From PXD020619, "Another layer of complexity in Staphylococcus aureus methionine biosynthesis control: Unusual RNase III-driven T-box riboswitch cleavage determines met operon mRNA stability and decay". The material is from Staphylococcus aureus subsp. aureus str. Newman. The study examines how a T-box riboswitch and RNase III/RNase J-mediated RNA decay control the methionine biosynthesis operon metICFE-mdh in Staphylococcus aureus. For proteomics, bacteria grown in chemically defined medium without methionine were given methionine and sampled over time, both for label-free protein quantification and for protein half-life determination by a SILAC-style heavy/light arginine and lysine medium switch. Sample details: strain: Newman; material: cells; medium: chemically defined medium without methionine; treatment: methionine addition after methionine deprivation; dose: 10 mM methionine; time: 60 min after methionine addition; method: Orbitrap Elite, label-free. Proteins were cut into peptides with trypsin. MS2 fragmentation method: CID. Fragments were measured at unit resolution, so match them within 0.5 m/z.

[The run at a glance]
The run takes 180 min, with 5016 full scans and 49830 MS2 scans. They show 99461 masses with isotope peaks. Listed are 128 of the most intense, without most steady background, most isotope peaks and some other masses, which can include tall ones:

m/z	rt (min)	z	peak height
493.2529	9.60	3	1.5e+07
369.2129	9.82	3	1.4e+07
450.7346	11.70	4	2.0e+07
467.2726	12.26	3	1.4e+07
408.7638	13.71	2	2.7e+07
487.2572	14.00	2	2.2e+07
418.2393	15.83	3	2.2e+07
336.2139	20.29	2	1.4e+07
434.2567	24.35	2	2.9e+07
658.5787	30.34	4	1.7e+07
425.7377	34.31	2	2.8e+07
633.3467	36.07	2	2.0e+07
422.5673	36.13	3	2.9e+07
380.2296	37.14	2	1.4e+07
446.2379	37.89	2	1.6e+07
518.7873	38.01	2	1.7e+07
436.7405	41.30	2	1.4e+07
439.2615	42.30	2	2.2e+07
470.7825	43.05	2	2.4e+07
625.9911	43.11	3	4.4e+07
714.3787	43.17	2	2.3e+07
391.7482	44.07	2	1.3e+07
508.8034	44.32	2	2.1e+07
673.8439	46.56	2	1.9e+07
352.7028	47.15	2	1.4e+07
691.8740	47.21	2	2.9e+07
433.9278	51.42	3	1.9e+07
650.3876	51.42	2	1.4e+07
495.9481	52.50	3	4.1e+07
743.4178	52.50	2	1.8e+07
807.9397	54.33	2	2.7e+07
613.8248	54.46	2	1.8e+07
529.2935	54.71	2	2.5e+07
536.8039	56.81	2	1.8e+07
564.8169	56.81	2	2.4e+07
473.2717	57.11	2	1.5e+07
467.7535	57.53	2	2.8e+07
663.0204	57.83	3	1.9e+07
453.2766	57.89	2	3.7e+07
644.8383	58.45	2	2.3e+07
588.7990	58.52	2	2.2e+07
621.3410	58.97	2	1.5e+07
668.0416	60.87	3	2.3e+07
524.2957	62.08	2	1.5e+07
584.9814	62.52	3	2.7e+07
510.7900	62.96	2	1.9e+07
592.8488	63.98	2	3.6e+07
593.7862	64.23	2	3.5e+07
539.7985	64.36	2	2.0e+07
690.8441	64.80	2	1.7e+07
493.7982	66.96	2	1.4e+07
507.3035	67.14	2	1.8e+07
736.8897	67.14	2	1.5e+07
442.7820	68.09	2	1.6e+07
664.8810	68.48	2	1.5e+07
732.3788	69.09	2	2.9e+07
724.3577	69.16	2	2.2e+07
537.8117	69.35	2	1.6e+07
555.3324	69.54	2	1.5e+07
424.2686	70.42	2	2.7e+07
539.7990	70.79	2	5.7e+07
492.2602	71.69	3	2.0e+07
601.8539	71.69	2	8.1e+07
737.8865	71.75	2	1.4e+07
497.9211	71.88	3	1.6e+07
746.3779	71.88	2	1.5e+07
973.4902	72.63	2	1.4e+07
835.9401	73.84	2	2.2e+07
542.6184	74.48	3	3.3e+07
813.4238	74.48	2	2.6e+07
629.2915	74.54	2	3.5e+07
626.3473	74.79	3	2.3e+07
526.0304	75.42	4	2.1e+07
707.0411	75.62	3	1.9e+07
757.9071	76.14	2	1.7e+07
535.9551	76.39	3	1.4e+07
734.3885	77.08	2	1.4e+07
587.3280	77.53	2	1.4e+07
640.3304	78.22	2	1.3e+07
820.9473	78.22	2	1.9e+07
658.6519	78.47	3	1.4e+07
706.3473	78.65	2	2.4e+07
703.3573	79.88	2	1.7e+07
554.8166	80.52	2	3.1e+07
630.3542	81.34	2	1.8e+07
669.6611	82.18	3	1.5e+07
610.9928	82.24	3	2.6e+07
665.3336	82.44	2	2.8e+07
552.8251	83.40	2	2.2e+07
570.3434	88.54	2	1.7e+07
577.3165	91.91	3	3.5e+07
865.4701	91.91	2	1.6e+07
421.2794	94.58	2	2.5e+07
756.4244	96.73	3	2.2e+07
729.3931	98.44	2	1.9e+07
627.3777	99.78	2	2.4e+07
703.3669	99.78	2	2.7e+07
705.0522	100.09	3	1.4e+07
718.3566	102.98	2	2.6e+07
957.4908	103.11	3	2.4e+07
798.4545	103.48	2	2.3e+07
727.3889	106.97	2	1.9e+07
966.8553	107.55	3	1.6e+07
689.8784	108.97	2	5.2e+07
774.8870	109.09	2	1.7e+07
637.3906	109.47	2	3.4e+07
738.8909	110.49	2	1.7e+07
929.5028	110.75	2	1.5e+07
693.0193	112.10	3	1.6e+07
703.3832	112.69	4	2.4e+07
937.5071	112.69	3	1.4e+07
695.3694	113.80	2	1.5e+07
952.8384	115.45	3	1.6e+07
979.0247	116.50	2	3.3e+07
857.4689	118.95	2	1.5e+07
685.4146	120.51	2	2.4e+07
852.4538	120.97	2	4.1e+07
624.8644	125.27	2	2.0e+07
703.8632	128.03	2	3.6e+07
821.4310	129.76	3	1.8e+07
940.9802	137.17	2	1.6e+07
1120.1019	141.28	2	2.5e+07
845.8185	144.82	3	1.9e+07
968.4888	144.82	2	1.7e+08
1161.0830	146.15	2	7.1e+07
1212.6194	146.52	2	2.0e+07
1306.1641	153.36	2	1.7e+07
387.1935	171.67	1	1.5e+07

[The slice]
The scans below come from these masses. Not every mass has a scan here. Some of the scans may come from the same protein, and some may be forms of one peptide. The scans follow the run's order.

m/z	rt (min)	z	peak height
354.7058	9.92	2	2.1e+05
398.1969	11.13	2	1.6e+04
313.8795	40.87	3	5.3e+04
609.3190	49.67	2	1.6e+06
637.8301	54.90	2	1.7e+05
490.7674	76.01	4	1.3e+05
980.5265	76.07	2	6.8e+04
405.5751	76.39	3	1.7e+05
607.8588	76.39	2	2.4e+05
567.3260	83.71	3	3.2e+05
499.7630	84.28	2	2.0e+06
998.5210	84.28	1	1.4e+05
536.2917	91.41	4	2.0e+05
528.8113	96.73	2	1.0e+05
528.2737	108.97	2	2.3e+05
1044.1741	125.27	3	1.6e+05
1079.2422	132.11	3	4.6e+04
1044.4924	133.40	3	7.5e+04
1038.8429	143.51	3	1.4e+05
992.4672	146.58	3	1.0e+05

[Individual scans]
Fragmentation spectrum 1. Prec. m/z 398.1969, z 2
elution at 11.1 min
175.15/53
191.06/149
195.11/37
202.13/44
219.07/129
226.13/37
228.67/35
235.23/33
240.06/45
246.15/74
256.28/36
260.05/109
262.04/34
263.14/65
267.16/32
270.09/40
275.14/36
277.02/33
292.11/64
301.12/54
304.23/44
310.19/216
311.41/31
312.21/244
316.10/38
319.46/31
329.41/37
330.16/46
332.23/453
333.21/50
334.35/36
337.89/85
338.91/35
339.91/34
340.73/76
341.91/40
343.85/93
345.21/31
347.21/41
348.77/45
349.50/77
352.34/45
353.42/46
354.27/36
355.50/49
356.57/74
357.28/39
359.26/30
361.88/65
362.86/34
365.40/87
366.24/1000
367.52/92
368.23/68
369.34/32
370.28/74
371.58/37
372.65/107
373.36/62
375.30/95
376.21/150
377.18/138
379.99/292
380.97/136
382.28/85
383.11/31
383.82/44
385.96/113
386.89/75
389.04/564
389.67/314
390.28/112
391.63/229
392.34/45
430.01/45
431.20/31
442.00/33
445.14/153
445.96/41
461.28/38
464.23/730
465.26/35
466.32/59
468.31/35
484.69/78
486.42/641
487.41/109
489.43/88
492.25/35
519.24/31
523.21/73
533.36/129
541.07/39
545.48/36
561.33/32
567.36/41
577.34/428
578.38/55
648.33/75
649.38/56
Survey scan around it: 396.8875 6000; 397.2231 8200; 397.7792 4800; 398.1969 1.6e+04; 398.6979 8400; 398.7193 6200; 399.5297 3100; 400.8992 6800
Marked peaks: 175.15 -> y_1 +R; 246.15 -> y_2 +A; 464.23 -> y_4 +AM[Oxidation]; 577.34 -> y_5 +I; 648.33 -> y_6 +A; 219.07 -> b_2 +M[Oxidation]A; 332.23 -> b_3 +I; 376.21 -> y_3-17; 191.06 -> a_2; 304.23 -> a_3; 375.30 -> y_3-18 or a_4; 389.04 -> prec-18^2; 465.26 -> y_4 M+1; 578.38 -> y_5 M+1
Proposed sequence: M[Oxidation]AIAM[Oxidation]AR
Match probability: 95%
Other contenders: none in contention
From: Inosine-5'-monophosphate dehydrogenase (guaB, P65169)

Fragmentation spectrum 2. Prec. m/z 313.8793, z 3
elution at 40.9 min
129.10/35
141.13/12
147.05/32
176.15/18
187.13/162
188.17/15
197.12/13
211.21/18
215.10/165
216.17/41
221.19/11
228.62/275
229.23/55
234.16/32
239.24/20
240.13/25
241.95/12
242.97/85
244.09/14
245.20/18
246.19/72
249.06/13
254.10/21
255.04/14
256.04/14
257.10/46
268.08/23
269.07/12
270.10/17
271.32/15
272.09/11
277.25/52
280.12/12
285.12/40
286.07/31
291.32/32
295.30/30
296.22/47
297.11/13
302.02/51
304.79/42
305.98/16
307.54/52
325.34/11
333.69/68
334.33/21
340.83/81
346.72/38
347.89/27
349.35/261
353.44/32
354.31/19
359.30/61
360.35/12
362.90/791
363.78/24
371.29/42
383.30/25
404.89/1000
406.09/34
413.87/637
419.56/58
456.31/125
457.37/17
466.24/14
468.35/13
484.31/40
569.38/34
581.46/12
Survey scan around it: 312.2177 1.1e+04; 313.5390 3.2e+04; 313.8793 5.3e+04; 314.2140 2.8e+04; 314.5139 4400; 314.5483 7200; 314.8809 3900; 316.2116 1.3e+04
Marked peaks: 147.05 -> y_1 +K; 246.19 -> y_2 +V; 359.30 -> y_3 +L; 456.31 -> y_4 +P; 228.62 -> y_4^2; 569.38 -> y_5 +L; 349.35 -> y_6^2 +K; 413.87 -> y_7^2 +E; 371.29 -> b_3 +IEK; 484.31 -> b_4 +L; 242.97 -> b_4^2; 129.10 -> y_1-18; 404.89 -> y_7-18^2; 215.10 -> a_2; 360.35 -> y_3 M+1; 457.37 -> y_4 M+1
Proposed sequence: IEKLPLVK
Match probability: 99%
Other contenders: none in contention
From: Inosine-5'-monophosphate dehydrogenase (guaB, P65169)

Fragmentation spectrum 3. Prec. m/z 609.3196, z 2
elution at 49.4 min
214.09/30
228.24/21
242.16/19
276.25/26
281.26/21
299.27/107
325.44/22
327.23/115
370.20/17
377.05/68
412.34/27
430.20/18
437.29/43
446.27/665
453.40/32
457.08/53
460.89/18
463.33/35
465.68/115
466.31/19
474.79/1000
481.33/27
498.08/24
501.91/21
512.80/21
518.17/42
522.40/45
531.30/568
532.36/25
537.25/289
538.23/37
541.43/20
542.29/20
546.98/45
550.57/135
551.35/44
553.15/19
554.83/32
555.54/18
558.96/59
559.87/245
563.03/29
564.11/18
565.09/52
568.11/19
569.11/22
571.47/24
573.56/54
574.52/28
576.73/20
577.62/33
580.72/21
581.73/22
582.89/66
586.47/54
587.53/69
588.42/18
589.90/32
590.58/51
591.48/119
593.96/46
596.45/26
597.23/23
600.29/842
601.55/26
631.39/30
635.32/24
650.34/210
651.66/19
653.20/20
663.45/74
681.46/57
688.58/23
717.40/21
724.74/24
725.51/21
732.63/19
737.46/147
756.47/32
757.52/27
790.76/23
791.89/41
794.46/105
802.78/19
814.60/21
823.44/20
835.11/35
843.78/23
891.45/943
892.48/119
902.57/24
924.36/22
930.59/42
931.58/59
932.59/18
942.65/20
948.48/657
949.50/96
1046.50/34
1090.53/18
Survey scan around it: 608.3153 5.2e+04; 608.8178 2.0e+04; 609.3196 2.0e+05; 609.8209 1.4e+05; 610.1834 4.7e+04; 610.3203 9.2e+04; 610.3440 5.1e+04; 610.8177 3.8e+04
Marked peaks: 276.25 -> y_2 +TR; 537.25 -> y_4 +C[Carbamidomethyl]T; 650.34 -> y_5 +I; 737.46 -> y_6 +S; 794.46 -> y_7 +G; 891.45 -> y_8 +P; 446.27 -> y_8^2; 948.48 -> y_9 +G; 474.79 -> y_9^2; 531.30 -> y_10^2 +I; 559.87 -> y_11^2 +G; 327.23 -> b_4; 481.33 -> b_6 +PG; 681.46 -> b_8 +SI; 465.68 -> y_9-18^2; 463.33 -> b_6-18; 663.45 -> b_8-18; 823.44 -> b_9-18; 299.27 -> a_4; 600.29 -> prec-18^2; 538.23 -> y_4 M+1; 892.48 -> y_8 M+1; 949.50 -> y_9 M+1
Proposed sequence: VGIGPGSIC[Carbamidomethyl]TTR
Match probability: 99%
Other contenders: none in contention
From: Inosine-5'-monophosphate dehydrogenase (guaB, P65169)

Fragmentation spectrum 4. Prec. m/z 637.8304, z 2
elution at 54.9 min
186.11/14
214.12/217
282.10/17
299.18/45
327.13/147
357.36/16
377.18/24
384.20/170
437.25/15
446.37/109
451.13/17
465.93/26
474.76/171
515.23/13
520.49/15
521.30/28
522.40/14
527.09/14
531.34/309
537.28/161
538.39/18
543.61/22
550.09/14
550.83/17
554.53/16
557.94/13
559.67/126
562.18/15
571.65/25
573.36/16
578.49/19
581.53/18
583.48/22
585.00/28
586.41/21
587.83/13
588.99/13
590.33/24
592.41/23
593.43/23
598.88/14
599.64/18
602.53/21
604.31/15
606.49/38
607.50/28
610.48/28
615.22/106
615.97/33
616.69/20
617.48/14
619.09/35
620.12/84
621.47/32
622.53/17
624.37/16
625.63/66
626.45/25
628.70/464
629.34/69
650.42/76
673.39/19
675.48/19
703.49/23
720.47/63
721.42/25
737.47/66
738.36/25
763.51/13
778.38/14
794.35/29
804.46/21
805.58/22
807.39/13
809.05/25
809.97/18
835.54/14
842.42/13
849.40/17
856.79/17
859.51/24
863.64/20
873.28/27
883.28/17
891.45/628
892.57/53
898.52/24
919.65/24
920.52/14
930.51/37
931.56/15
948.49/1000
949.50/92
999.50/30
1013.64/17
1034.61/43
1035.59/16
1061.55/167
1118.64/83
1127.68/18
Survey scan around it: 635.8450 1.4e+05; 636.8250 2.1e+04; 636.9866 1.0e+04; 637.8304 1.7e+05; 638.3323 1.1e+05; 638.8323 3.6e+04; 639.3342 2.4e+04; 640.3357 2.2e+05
Against scan 3, this peptide measures about 57.02 Da heavier. The peaks in common include scan 3's y_6, y_7, y_8, y_8^2, y_9, y_9^2, y_10^2 and y_11^2. Moved by the same mass: scan 3's b_4 to 384.20.
Marked peaks: 377.18 -> y_3 +TTR; 537.28 -> y_4 +C[Carbamidomethyl]; 650.42 -> y_5 +I; 737.47 -> y_6 +S; 794.35 -> y_7 +G; 891.45 -> y_8 +P; 446.37 -> y_8^2; 948.49 -> y_9 +G; 474.76 -> y_9^2; 1061.55 -> y_10 +I; 531.34 -> y_10^2; 1118.64 -> y_11 +G; 559.67 -> y_11^2; 214.12 -> b_2 +[Carbamidomethyl]-VG; 327.13 -> b_3 +I; 384.20 -> b_4 +G; 898.52 -> b_9; 999.50 -> b_10 +T; 930.51 -> y_9-18; 720.47 -> b_8-18; 299.18 -> a_3; 628.70 -> prec-18^2; 721.42 -> b_8-18 M+1; 892.57 -> y_8 M+1; 931.56 -> y_9-18 M+1; 949.50 -> y_9 M+1
Proposed sequence: [Carbamidomethyl]-VGIGPGSIC[Carbamidomethyl]TTR
Match probability: 85%
Other contenders: none in contention
From: Inosine-5'-monophosphate dehydrogenase (guaB, P65169)

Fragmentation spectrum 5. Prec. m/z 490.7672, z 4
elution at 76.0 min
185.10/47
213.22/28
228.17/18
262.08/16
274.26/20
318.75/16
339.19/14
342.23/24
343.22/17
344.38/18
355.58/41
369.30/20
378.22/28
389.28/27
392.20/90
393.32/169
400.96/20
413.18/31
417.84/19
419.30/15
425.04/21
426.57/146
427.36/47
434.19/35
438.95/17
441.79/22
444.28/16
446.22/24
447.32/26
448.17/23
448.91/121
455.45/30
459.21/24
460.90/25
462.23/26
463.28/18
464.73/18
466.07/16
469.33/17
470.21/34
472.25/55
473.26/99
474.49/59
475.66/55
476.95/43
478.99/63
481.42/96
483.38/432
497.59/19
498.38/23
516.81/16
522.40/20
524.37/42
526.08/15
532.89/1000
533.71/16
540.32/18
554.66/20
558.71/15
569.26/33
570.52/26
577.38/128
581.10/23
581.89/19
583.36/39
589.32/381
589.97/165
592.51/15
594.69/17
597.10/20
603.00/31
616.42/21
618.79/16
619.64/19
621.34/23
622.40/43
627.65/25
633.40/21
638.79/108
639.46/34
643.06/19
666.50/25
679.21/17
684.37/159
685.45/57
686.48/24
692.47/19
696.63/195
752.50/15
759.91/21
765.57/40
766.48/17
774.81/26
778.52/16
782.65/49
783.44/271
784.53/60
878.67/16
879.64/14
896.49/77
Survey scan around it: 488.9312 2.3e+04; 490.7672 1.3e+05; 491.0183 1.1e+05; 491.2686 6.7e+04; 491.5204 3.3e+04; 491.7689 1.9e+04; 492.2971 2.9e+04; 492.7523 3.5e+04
Marked peaks: 483.38 -> y_9^2; 532.89 -> y_10^2 +V; 589.32 -> y_11^2 +L; 393.32 -> y_11^3; 638.79 -> y_12^2 +V; 696.63 -> y_13^2 +D; 213.22 -> b_2 +LV; 342.23 -> b_3 +E; 413.18 -> b_4 +A; 470.21 -> b_5 +G; 569.26 -> b_6 +V; 684.37 -> b_7 +D; 783.44 -> b_8 +V; 392.20 -> b_8^2; 896.49 -> b_9 +L; 448.91 -> b_9^2; 426.57 -> y_12^3 or y_8^2; 685.45 -> b_7 M+1; 784.53 -> b_8 M+1
Proposed sequence: LVEAGVDVLVIDTAHGHSK
Match probability: 99%
Other contenders: none in contention
From: Inosine-5'-monophosphate dehydrogenase (guaB, P65169)

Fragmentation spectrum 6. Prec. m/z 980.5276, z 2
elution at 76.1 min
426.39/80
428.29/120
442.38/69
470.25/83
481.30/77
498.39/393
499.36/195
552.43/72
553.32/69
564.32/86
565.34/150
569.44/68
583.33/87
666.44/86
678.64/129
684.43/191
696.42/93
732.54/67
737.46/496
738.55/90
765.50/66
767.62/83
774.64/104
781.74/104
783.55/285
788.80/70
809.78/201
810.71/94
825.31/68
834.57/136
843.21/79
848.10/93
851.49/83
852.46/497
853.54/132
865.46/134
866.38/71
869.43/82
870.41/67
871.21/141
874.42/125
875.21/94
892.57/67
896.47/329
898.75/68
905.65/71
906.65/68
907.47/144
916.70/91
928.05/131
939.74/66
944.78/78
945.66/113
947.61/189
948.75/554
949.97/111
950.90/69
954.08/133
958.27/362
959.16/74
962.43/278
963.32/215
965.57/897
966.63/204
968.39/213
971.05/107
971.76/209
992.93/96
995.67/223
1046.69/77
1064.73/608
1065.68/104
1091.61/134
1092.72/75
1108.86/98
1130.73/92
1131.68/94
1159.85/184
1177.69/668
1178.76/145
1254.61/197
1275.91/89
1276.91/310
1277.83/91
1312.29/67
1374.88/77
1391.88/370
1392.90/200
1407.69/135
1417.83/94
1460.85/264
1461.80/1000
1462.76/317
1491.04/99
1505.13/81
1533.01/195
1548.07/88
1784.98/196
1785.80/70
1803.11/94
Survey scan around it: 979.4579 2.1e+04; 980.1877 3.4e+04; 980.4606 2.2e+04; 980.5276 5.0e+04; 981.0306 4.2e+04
Same neutral mass as scan 5, in a different charge state and at about the same time. The peaks in common include that scan's b_5, b_6, b_7, b_8, b_9 and y_13^2.
Marked peaks: 428.29 -> y_4; 565.34 -> y_5 +H; 737.46 -> y_7 +TA; 852.46 -> y_8 +D; 965.57 -> y_9 +I; 1064.73 -> y_10 +V; 1177.69 -> y_11 +L; 1276.91 -> y_12 +V; 1391.88 -> y_13 +D; 696.42 -> y_13^2; 774.64 -> y_15^2 +GV; 470.25 -> b_5; 569.44 -> b_6 +V; 684.43 -> b_7 +D; 783.55 -> b_8 +V; 896.47 -> b_9 +L; 995.67 -> b_10 +V; 1108.86 -> b_11 +I; 1533.01 -> b_15; 1046.69 -> y_10-18; 1374.88 -> y_13-17; 552.43 -> b_6-17; 666.44 -> b_7-18; 765.50 -> b_8-18; 442.38 -> a_5; 971.76 -> prec-18^2; 738.55 -> y_7 M+1; 853.54 -> y_8 M+1; 966.63 -> y_9 M+1; 1065.68 -> y_10 M+1; 1178.76 -> y_11 M+1; 1277.83 -> y_12 M+1; 1392.90 -> y_13 M+1
Proposed sequence: LVEAGVDVLVIDTAHGHSK
Match probability: 99%
Other contenders: none in contention
From: Inosine-5'-monophosphate dehydrogenase (guaB, P65169)

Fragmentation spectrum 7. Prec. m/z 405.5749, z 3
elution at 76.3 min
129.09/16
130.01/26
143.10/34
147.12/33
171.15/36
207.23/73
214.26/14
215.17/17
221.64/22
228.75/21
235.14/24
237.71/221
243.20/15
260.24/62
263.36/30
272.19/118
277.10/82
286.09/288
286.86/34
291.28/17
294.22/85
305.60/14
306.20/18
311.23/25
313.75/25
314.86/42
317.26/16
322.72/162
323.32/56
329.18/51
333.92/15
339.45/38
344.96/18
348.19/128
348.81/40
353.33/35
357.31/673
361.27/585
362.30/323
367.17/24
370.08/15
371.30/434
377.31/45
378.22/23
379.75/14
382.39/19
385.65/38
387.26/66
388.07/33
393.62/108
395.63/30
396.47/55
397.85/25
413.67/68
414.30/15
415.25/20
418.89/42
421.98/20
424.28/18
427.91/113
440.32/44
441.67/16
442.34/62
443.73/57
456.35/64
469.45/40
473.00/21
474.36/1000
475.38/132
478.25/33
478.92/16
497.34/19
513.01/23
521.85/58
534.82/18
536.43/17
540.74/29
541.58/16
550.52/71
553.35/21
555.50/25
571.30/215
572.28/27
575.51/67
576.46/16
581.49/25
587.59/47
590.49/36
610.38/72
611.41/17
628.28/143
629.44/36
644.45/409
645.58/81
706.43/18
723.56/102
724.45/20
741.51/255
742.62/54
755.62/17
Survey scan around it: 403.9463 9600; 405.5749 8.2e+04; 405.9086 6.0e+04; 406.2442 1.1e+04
Marked peaks: 147.12 -> y_1 +K; 260.24 -> y_2 +I; 361.27 -> y_3 +T; 474.36 -> y_4 +I; 237.71 -> y_4^2; 294.22 -> y_5^2 +L; 644.45 -> y_6 +G; 322.72 -> y_6^2; 387.26 -> y_7^2 +E; 521.85 -> y_9^2 +RL; 329.18 -> b_3 +DGR; 442.34 -> b_4 +L; 571.30 -> b_5 +E; 286.09 -> b_5^2; 628.28 -> b_6 +G; 741.51 -> b_7 +L; 371.30 -> b_7^2; 427.91 -> b_8^2 +I; 456.35 -> y_4-18; 277.10 -> b_5-18^2; 475.38 -> y_4 M+1; 572.28 -> b_5 M+1; 629.44 -> b_6 M+1; 645.58 -> y_6 M+1; 742.62 -> b_7 M+1
Proposed sequence: DGRLEGLITIK
Match probability: 99%
Other contenders: none in contention
From: Inosine-5'-monophosphate dehydrogenase (guaB, P65169)

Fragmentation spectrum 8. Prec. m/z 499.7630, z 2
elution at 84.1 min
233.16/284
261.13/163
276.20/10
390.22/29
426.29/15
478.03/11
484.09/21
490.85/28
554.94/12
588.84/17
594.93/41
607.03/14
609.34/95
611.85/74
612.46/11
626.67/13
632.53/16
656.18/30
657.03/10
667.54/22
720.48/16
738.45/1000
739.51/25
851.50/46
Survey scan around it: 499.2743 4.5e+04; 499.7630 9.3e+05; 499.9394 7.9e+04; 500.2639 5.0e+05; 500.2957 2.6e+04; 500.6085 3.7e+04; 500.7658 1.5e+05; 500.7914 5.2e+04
Marked peaks: 609.34 -> y_5; 738.45 -> y_6 +E; 851.50 -> y_7 +I; 261.13 -> b_2 +FI; 390.22 -> b_3 +E; 233.16 -> a_2; 490.85 -> prec-18^2; 739.51 -> y_6 M+1
Proposed sequence: FIEDFSIK
Match probability: 99%
Other contenders: none in contention
From: Inosine-5'-monophosphate dehydrogenase (guaB, P65169)

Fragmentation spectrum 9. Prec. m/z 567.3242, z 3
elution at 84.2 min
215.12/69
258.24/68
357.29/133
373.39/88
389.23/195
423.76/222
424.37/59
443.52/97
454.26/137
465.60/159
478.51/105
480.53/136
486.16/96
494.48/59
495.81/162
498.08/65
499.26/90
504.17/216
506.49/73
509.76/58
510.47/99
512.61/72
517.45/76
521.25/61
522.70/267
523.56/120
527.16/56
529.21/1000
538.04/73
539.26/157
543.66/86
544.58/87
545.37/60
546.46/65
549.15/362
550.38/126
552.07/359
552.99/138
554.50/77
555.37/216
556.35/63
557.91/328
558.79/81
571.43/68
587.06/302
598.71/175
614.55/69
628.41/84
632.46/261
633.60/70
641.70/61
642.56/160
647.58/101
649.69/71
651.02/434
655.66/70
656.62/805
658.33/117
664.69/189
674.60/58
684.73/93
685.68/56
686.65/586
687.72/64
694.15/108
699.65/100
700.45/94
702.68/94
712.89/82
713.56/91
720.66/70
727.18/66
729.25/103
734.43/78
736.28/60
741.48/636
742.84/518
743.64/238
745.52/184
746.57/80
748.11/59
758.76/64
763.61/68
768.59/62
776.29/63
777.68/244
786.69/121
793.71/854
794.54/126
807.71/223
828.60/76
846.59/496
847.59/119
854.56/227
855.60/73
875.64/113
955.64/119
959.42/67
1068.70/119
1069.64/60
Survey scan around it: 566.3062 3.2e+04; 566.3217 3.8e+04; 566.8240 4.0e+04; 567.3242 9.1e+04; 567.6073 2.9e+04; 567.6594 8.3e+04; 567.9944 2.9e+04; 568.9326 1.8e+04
Against scan 7, the neutral mass is about 485.25 Da heavier. The peaks in common include that scan's b_5, b_6 and b_7. Shifted by that mass, divided by the ion's charge: scan 7's y_1 to 632.46 (y_5 here), y_2 to 745.52 (y_6 here), y_3 to 846.59 (y_7 here), y_4^2 to 480.53 (y_8^2 here).
Marked peaks: 389.23 -> y_3 +IEK; 632.46 -> y_5 +KD; 745.52 -> y_6 +I; 373.39 -> y_6^2; 846.59 -> y_7 +T; 423.76 -> y_7^2; 480.53 -> y_8^2 +I; 686.65 -> y_12^2; 529.21 -> y_14^3 +GR; 571.43 -> b_5; 628.41 -> b_6 +G; 741.48 -> b_7 +L; 854.56 -> b_8 +I; 955.64 -> b_9 +T; 478.51 -> b_9^2; 1068.70 -> b_10 +I; 656.62 -> b_12^2 +KD; 712.89 -> b_13^2 +I; 777.68 -> b_14^2 +E; 258.24 -> y_2-18; 828.60 -> y_7-18; 647.58 -> b_12-18^2; 633.60 -> y_5 M+1; 746.57 -> y_6 M+1; 847.59 -> y_7 M+1; 855.60 -> b_8 M+1; 1069.64 -> b_10 M+1
Proposed sequence: DGRLEGLITIKDIEK
Match probability: 99%
Other contenders: none in contention
From: Inosine-5'-monophosphate dehydrogenase (guaB, P65169)

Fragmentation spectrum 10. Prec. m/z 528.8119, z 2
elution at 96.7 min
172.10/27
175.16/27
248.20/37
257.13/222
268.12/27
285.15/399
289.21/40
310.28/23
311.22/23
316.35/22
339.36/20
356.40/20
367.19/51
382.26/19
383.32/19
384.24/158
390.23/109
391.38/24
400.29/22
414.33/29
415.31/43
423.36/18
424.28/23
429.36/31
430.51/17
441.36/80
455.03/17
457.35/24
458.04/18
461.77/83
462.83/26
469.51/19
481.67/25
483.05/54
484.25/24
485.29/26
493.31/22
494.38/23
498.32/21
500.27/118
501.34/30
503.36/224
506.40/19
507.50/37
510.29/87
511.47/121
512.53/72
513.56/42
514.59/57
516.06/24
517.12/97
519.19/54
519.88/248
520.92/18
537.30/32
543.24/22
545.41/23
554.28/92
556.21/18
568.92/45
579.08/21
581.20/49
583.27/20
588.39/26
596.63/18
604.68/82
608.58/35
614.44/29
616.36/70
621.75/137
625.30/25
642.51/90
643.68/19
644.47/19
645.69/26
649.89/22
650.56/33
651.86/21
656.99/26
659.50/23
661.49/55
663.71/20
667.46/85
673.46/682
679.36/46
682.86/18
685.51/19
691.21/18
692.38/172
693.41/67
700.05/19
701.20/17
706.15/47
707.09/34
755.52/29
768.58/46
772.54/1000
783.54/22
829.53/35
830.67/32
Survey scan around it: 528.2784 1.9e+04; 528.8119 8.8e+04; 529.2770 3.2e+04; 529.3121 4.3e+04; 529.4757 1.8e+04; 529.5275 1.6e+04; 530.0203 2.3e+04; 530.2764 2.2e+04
Marked peaks: 175.16 -> y_1 +R; 289.21 -> y_2 +N; 390.23 -> y_3 +T; 503.36 -> y_4 +L; 616.36 -> y_5 +I; 673.46 -> y_6 +G; 772.54 -> y_7 +V; 172.10 -> b_1 +[Carbamidomethyl]-N; 285.15 -> b_2 +L; 384.24 -> b_3 +V; 441.36 -> b_4 +G; 554.28 -> b_5 +I; 667.46 -> b_6 +L; 768.58 -> b_7 +T; 485.29 -> y_4-18; 268.12 -> b_2-17; 367.19 -> b_3-17; 424.28 -> b_4-17; 537.30 -> b_5-17; 257.13 -> a_2; 519.88 -> prec-18^2; 391.38 -> y_3 M+1
Proposed sequence: [Carbamidomethyl]-NLVGILTNR
Match probability: 80%
Other contenders: none in contention
From: Inosine-5'-monophosphate dehydrogenase (guaB, P65169), if the peptide is right

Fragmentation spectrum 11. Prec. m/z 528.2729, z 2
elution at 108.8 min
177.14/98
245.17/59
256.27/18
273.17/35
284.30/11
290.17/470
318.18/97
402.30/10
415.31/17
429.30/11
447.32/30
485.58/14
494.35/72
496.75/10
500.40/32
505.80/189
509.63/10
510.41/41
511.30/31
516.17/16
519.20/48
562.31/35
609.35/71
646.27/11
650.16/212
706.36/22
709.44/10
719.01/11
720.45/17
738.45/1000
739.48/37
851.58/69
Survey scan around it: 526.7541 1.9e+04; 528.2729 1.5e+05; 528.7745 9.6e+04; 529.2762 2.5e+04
Relative to scan 8, this peptide measures about 57.02 Da heavier. Recurring here: scan 8's y_5, y_6 and y_7. Shifted by that mass: scan 8's b_2 to 318.18, b_3 to 447.32.
Marked peaks: 494.35 -> y_4; 609.35 -> y_5 +D; 738.45 -> y_6 +E; 851.58 -> y_7 +I; 318.18 -> b_2 +[Carbamidomethyl]-FI; 447.32 -> b_3 +E; 562.31 -> b_4 +D; 720.45 -> y_6-18; 429.30 -> b_3-18; 177.14 -> a_1; 290.17 -> a_2; 739.48 -> y_6 M+1
Proposed sequence: [Carbamidomethyl]-FIEDFSIK
Match probability: 80%
Other contenders: none in contention
From: Inosine-5'-monophosphate dehydrogenase (guaB, P65169), if the peptide is right

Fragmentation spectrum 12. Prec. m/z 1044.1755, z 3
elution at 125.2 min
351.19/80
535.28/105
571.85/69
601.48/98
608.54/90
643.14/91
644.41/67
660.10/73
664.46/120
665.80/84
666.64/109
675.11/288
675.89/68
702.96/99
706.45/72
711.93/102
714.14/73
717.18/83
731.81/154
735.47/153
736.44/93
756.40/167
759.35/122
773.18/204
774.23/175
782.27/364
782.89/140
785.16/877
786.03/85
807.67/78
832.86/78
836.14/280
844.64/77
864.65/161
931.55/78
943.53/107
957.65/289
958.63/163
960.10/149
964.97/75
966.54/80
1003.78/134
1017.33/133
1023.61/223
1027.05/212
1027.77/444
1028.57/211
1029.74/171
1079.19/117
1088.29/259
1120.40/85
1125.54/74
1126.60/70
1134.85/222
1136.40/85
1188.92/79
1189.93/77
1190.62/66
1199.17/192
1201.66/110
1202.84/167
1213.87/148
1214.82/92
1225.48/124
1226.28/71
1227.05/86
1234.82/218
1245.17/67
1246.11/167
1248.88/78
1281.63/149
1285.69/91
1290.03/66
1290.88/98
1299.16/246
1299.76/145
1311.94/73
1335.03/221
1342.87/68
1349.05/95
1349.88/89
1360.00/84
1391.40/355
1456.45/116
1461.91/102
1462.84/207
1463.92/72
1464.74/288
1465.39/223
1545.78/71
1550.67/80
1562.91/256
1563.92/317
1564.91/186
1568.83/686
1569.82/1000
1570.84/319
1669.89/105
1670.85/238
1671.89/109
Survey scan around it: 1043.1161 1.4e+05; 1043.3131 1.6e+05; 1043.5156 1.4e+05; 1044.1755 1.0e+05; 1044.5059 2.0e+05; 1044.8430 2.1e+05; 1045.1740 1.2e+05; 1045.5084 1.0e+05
Marked peaks: 351.19 -> y_3 +M[Oxidation]GK; 535.28 -> y_5 +AL; 664.46 -> y_6 +E; 735.47 -> y_7 +A; 864.65 -> y_8 +E; 1027.77 -> y_9 +Y; 1213.87 -> y_11 +SV; 1342.87 -> y_12 +E; 1568.83 -> y_14 +PE; 785.16 -> y_14^2; 1669.89 -> y_15 +T; 756.40 -> b_7; 957.65 -> b_9 +SN; 1201.66 -> b_11 +PF; 601.48 -> b_11^2; 675.11 -> b_12^2 +F; 1461.91 -> b_13 +L; 731.81 -> b_13^2; 1562.91 -> b_14 +T; 782.27 -> b_14^2; 1545.78 -> b_14-17; 773.18 -> b_14-18^2; 736.44 -> y_7 M+1; 958.63 -> b_9 M+1; 1214.82 -> y_11 M+1
Proposed sequence: RSENGVISNPFFLTPEESVYEAEALM[Oxidation]GK
Match probability: 99%
Other contenders: none in contention
From: Inosine-5'-monophosphate dehydrogenase (guaB, P65169)

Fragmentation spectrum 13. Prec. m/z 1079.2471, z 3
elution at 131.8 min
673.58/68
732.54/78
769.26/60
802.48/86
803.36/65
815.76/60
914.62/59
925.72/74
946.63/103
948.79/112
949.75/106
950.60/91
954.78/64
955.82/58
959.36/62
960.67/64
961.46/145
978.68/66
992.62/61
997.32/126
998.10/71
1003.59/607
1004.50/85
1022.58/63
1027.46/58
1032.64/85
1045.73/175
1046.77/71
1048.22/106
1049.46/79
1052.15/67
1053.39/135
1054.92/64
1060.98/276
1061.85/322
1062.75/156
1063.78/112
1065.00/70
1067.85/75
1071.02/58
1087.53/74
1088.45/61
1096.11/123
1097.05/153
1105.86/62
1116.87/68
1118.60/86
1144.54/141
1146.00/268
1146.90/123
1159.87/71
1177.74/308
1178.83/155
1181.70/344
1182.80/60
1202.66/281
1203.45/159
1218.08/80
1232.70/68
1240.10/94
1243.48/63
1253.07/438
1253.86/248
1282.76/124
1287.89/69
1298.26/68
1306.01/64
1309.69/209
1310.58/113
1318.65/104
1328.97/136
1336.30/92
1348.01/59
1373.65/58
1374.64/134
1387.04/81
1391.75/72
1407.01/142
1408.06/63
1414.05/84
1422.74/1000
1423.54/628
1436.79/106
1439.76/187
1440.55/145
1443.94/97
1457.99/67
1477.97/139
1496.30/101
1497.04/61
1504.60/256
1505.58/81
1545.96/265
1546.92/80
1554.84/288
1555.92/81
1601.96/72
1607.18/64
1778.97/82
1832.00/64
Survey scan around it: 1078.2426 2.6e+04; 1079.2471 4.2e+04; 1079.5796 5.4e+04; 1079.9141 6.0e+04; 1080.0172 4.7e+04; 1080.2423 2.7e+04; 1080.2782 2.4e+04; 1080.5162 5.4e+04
Marked peaks: 673.58 -> y_7; 802.48 -> y_8 +E; 1177.74 -> y_11 +DLF; 1306.01 -> y_12 +K; 1407.01 -> y_13 +T; 1477.97 -> y_14 +A; 1778.97 -> y_17 +TAE; 925.72 -> y_18^2 +A; 1060.98 -> y_21^2 +GNV; 1096.11 -> y_22^2 +A; 1146.00 -> y_23^2 +V; 1253.07 -> y_25^2 +TL; 1422.74 -> y_28^2 +PEI; 948.79 -> y_28^3; 732.54 -> b_6; 946.63 -> b_8 +TL; 1045.73 -> b_9 +V; 1116.87 -> b_10 +A; 1387.04 -> b_13 +GNV; 1457.99 -> b_14 +A; 1144.54 -> b_22^2; 1218.08 -> b_23^2 +F; 1046.77 -> b_9 M+1; 1178.83 -> y_11 M+1; 1408.06 -> y_13 M+1
Proposed sequence: KTYPEITLVAGNVATAEATKDLFEAGADIVK
Match probability: 99%
Other contenders: none in contention
From: Inosine-5'-monophosphate dehydrogenase (guaB, P65169)

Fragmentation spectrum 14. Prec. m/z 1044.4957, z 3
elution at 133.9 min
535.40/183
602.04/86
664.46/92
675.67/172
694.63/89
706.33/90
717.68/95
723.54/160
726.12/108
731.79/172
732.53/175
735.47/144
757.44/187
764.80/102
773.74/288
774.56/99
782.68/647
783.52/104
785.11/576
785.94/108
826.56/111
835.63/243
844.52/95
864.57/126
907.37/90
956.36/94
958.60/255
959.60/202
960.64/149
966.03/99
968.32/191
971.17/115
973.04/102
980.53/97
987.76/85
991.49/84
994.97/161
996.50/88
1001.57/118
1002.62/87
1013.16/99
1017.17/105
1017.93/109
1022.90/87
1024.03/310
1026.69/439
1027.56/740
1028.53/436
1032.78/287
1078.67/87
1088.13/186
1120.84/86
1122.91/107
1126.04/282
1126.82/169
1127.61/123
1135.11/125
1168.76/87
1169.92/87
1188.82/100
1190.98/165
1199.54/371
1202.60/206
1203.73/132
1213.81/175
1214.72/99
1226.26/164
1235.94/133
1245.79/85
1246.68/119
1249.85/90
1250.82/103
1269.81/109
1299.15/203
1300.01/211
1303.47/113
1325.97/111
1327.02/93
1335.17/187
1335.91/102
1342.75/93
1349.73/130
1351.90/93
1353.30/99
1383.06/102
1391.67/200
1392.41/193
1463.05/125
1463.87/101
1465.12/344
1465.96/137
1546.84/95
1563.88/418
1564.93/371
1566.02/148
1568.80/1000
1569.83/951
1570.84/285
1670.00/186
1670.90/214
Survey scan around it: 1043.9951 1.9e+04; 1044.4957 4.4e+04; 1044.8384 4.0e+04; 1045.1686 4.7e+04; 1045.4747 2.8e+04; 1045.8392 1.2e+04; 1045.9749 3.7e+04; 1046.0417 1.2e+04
Against scan 12, the neutral mass is about 0.96 Da heavier. Recurring here: scan 12's y_5, y_6, y_7, y_8, y_9, y_12, y_14 and y_14^2.
Marked peaks: 535.40 -> y_5; 664.46 -> y_6 +E; 735.47 -> y_7 +A; 864.57 -> y_8 +E; 1027.56 -> y_9 +Y; 1342.75 -> y_12 +ESV; 1568.80 -> y_14 +PE; 785.11 -> y_14^2; 835.63 -> y_15^2 +T; 757.44 -> b_7; 844.52 -> b_8 +S; 958.60 -> b_9 +N; 1202.60 -> b_11 +PF; 602.04 -> b_11^2; 1349.73 -> b_12 +F; 1563.88 -> b_14 +LT; 782.68 -> b_14^2; 1199.54 -> b_21^2; 1299.15 -> b_23^2 +AE; 1465.12 -> b_26^2 +ALM[Oxidation]; 1028.53 -> y_9 M+1; 1203.73 -> b_11 M+1; 1564.93 -> b_14 M+1; 1569.83 -> y_14 M+1
Proposed sequence: RSEN[Deamidated]GVISNPFFLTPEESVYEAEALM[Oxidation]GK
Match probability: 90%
Other contenders: none in contention
From: Inosine-5'-monophosphate dehydrogenase (guaB, P65169)

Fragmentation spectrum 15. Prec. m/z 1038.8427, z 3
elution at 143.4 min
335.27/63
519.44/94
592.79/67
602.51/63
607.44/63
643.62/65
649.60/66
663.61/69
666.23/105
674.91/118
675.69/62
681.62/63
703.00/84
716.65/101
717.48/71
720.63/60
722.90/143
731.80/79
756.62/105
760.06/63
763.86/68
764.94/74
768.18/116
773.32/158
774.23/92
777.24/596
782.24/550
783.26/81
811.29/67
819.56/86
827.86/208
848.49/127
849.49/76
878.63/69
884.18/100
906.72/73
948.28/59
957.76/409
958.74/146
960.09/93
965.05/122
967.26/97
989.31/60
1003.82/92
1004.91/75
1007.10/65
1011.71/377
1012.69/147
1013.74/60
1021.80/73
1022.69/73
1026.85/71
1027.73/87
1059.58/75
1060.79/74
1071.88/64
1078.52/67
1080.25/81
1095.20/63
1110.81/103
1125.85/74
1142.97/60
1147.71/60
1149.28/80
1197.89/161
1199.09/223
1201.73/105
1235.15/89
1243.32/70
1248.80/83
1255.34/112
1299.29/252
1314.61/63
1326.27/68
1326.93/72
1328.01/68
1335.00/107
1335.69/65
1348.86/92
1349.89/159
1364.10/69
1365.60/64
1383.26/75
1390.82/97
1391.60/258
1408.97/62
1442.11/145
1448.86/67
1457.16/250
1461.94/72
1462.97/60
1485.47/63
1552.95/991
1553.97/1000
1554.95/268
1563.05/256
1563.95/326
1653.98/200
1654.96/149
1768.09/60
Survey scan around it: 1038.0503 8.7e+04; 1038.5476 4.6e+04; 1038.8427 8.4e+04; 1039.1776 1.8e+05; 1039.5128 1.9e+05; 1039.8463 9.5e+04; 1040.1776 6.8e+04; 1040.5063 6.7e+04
Compared with scan 12, the neutral mass is about 16.00 Da lighter. The peaks in common include that scan's b_7, b_11, b_12^2, b_13, b_13^2, b_14 and b_14^2. Shifted by that mass: scan 12's y_3 to 335.27, y_5 to 519.44, y_8 to 848.49, y_9 to 1011.71, y_11 to 1197.89.
Marked peaks: 335.27 -> y_3 +MGK; 519.44 -> y_5 +AL; 848.49 -> y_8 +EAE; 1011.71 -> y_9 +Y; 1110.81 -> y_10 +V; 1197.89 -> y_11 +S; 1326.93 -> y_12 +E; 1552.95 -> y_14 +PE; 777.24 -> y_14^2; 1653.98 -> y_15 +T; 827.86 -> y_15^2; 884.18 -> y_16^2 +L; 643.62 -> b_6; 756.62 -> b_7 +I; 1201.73 -> b_11; 1348.86 -> b_12 +F; 674.91 -> b_12^2; 1461.94 -> b_13 +L; 731.80 -> b_13^2; 1563.05 -> b_14 +T; 782.24 -> b_14^2; 1390.82 -> b_25^2; 768.18 -> y_14-18^2; 773.32 -> b_14-18^2; 957.76 -> b_9 or y_17^2; 849.49 -> y_8 M+1; 1012.69 -> y_9 M+1; 1328.01 -> y_12 M+1; 1462.97 -> b_13 M+1; 1553.97 -> y_14 M+1; 1654.96 -> y_15 M+1
Proposed sequence: RSENGVISNPFFLTPEESVYEAEALMGK
Match probability: 99%
Other contenders: none in contention
From: Inosine-5'-monophosphate dehydrogenase (guaB, P65169)

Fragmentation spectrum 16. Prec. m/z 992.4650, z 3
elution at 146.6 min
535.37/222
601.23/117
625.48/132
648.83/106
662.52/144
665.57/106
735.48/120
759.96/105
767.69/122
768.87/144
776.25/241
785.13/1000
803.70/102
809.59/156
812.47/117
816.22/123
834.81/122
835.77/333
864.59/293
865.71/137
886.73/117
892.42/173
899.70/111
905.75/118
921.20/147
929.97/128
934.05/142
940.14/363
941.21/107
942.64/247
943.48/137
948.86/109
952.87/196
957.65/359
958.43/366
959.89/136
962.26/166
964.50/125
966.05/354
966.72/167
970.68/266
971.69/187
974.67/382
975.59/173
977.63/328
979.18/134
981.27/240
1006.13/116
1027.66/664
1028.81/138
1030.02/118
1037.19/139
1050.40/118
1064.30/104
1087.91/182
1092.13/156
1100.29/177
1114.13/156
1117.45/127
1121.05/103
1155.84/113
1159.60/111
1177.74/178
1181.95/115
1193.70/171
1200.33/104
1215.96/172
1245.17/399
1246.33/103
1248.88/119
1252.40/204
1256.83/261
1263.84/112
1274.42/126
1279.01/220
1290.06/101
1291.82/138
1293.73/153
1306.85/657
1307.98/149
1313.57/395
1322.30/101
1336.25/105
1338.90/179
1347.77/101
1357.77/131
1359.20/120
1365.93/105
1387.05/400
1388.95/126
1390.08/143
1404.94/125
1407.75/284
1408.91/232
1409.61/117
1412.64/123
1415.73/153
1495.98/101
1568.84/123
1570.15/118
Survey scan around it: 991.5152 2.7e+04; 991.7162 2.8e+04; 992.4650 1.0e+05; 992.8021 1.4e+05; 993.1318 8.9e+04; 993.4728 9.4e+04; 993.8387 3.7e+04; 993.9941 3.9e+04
Against scan 14, this peptide measures about 156.09 Da lighter. Recurring here: that scan's y_5, y_7, y_8, y_9, y_14, y_14^2 and y_15^2. Moved by the same mass, divided by the ion's charge: that scan's b_12 to 1193.70 (b_11 here), b_14 to 1407.75 (b_13 here), b_26^2 to 1387.05 (b_25^2 here).
Marked peaks: 535.37 -> y_5; 735.48 -> y_7 +AE; 864.59 -> y_8 +E; 1027.66 -> y_9 +Y; 1568.84 -> y_14; 785.13 -> y_14^2; 835.77 -> y_15^2 +T; 892.42 -> y_16^2 +L; 1087.91 -> y_19^2 +PFF; 899.70 -> b_9; 1193.70 -> b_11 +FF; 1306.85 -> b_12 +L; 1407.75 -> b_13 +T; 1256.83 -> b_23^2; 1313.57 -> b_24^2 +L; 1387.05 -> b_25^2 +M[Oxidation]; 865.71 -> y_8 M+1; 1028.81 -> y_9 M+1; 1307.98 -> b_12 M+1; 1408.91 -> b_13 M+1
Proposed sequence: SEN[Deamidated]GVISNPFFLTPEESVYEAEALM[Oxidation]GK
Match probability: 60%
Other contenders: SENGVISN[Deamidated]PFFLTPEESVYEAEALM[Oxidation]GK, probability 10%
From: Inosine-5'-monophosphate dehydrogenase (guaB, P65169), if the peptide is right

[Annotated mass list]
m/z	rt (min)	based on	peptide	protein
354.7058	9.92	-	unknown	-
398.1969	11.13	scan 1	M[Oxidation]AIAM[Oxidation]AR	guaB
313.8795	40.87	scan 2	IEKLPLVK	guaB
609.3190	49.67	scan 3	VGIGPGSIC[Carbamidomethyl]TTR	guaB
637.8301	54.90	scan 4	[Carbamidomethyl]-VGIGPGSIC[Carbamidomethyl]TTR	guaB
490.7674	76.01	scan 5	LVEAGVDVLVIDTAHGHSK	guaB
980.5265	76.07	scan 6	LVEAGVDVLVIDTAHGHSK	guaB
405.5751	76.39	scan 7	DGRLEGLITIK	guaB
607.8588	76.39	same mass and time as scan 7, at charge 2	DGRLEGLITIK	guaB
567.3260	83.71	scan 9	DGRLEGLITIKDIEK	guaB
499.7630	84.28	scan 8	FIEDFSIK	guaB
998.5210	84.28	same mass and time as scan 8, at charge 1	FIEDFSIK	guaB
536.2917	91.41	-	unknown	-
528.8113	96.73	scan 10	[Carbamidomethyl]-NLVGILTNR (uncertain)	guaB, if the peptide is right
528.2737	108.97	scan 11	[Carbamidomethyl]-FIEDFSIK (uncertain)	guaB, if the peptide is right
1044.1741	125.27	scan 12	RSENGVISNPFFLTPEESVYEAEALM[Oxidation]GK	guaB
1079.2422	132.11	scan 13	KTYPEITLVAGNVATAEATKDLFEAGADIVK	guaB
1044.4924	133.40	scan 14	RSEN[Deamidated]GVISNPFFLTPEESVYEAEALM[Oxidation]GK	guaB
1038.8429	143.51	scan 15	RSENGVISNPFFLTPEESVYEAEALMGK	guaB
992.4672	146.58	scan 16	SEN[Deamidated]GVISNPFFLTPEESVYEAEALM[Oxidation]GK (uncertain)	guaB, if the peptide is right

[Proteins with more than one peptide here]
- Scans 1, 2, 3, 4, 5, 6, 7, 8, 9, 12, 13, 14 and 15: 9 peptides of Inosine-5'-monophosphate dehydrogenase (guaB, P65169). These scans cover residues 59-65, 90-117, 145-152, 183-205, 239-257 and 268-310 of its 488 residues. Scans 10, 11 and 16 may belong here too.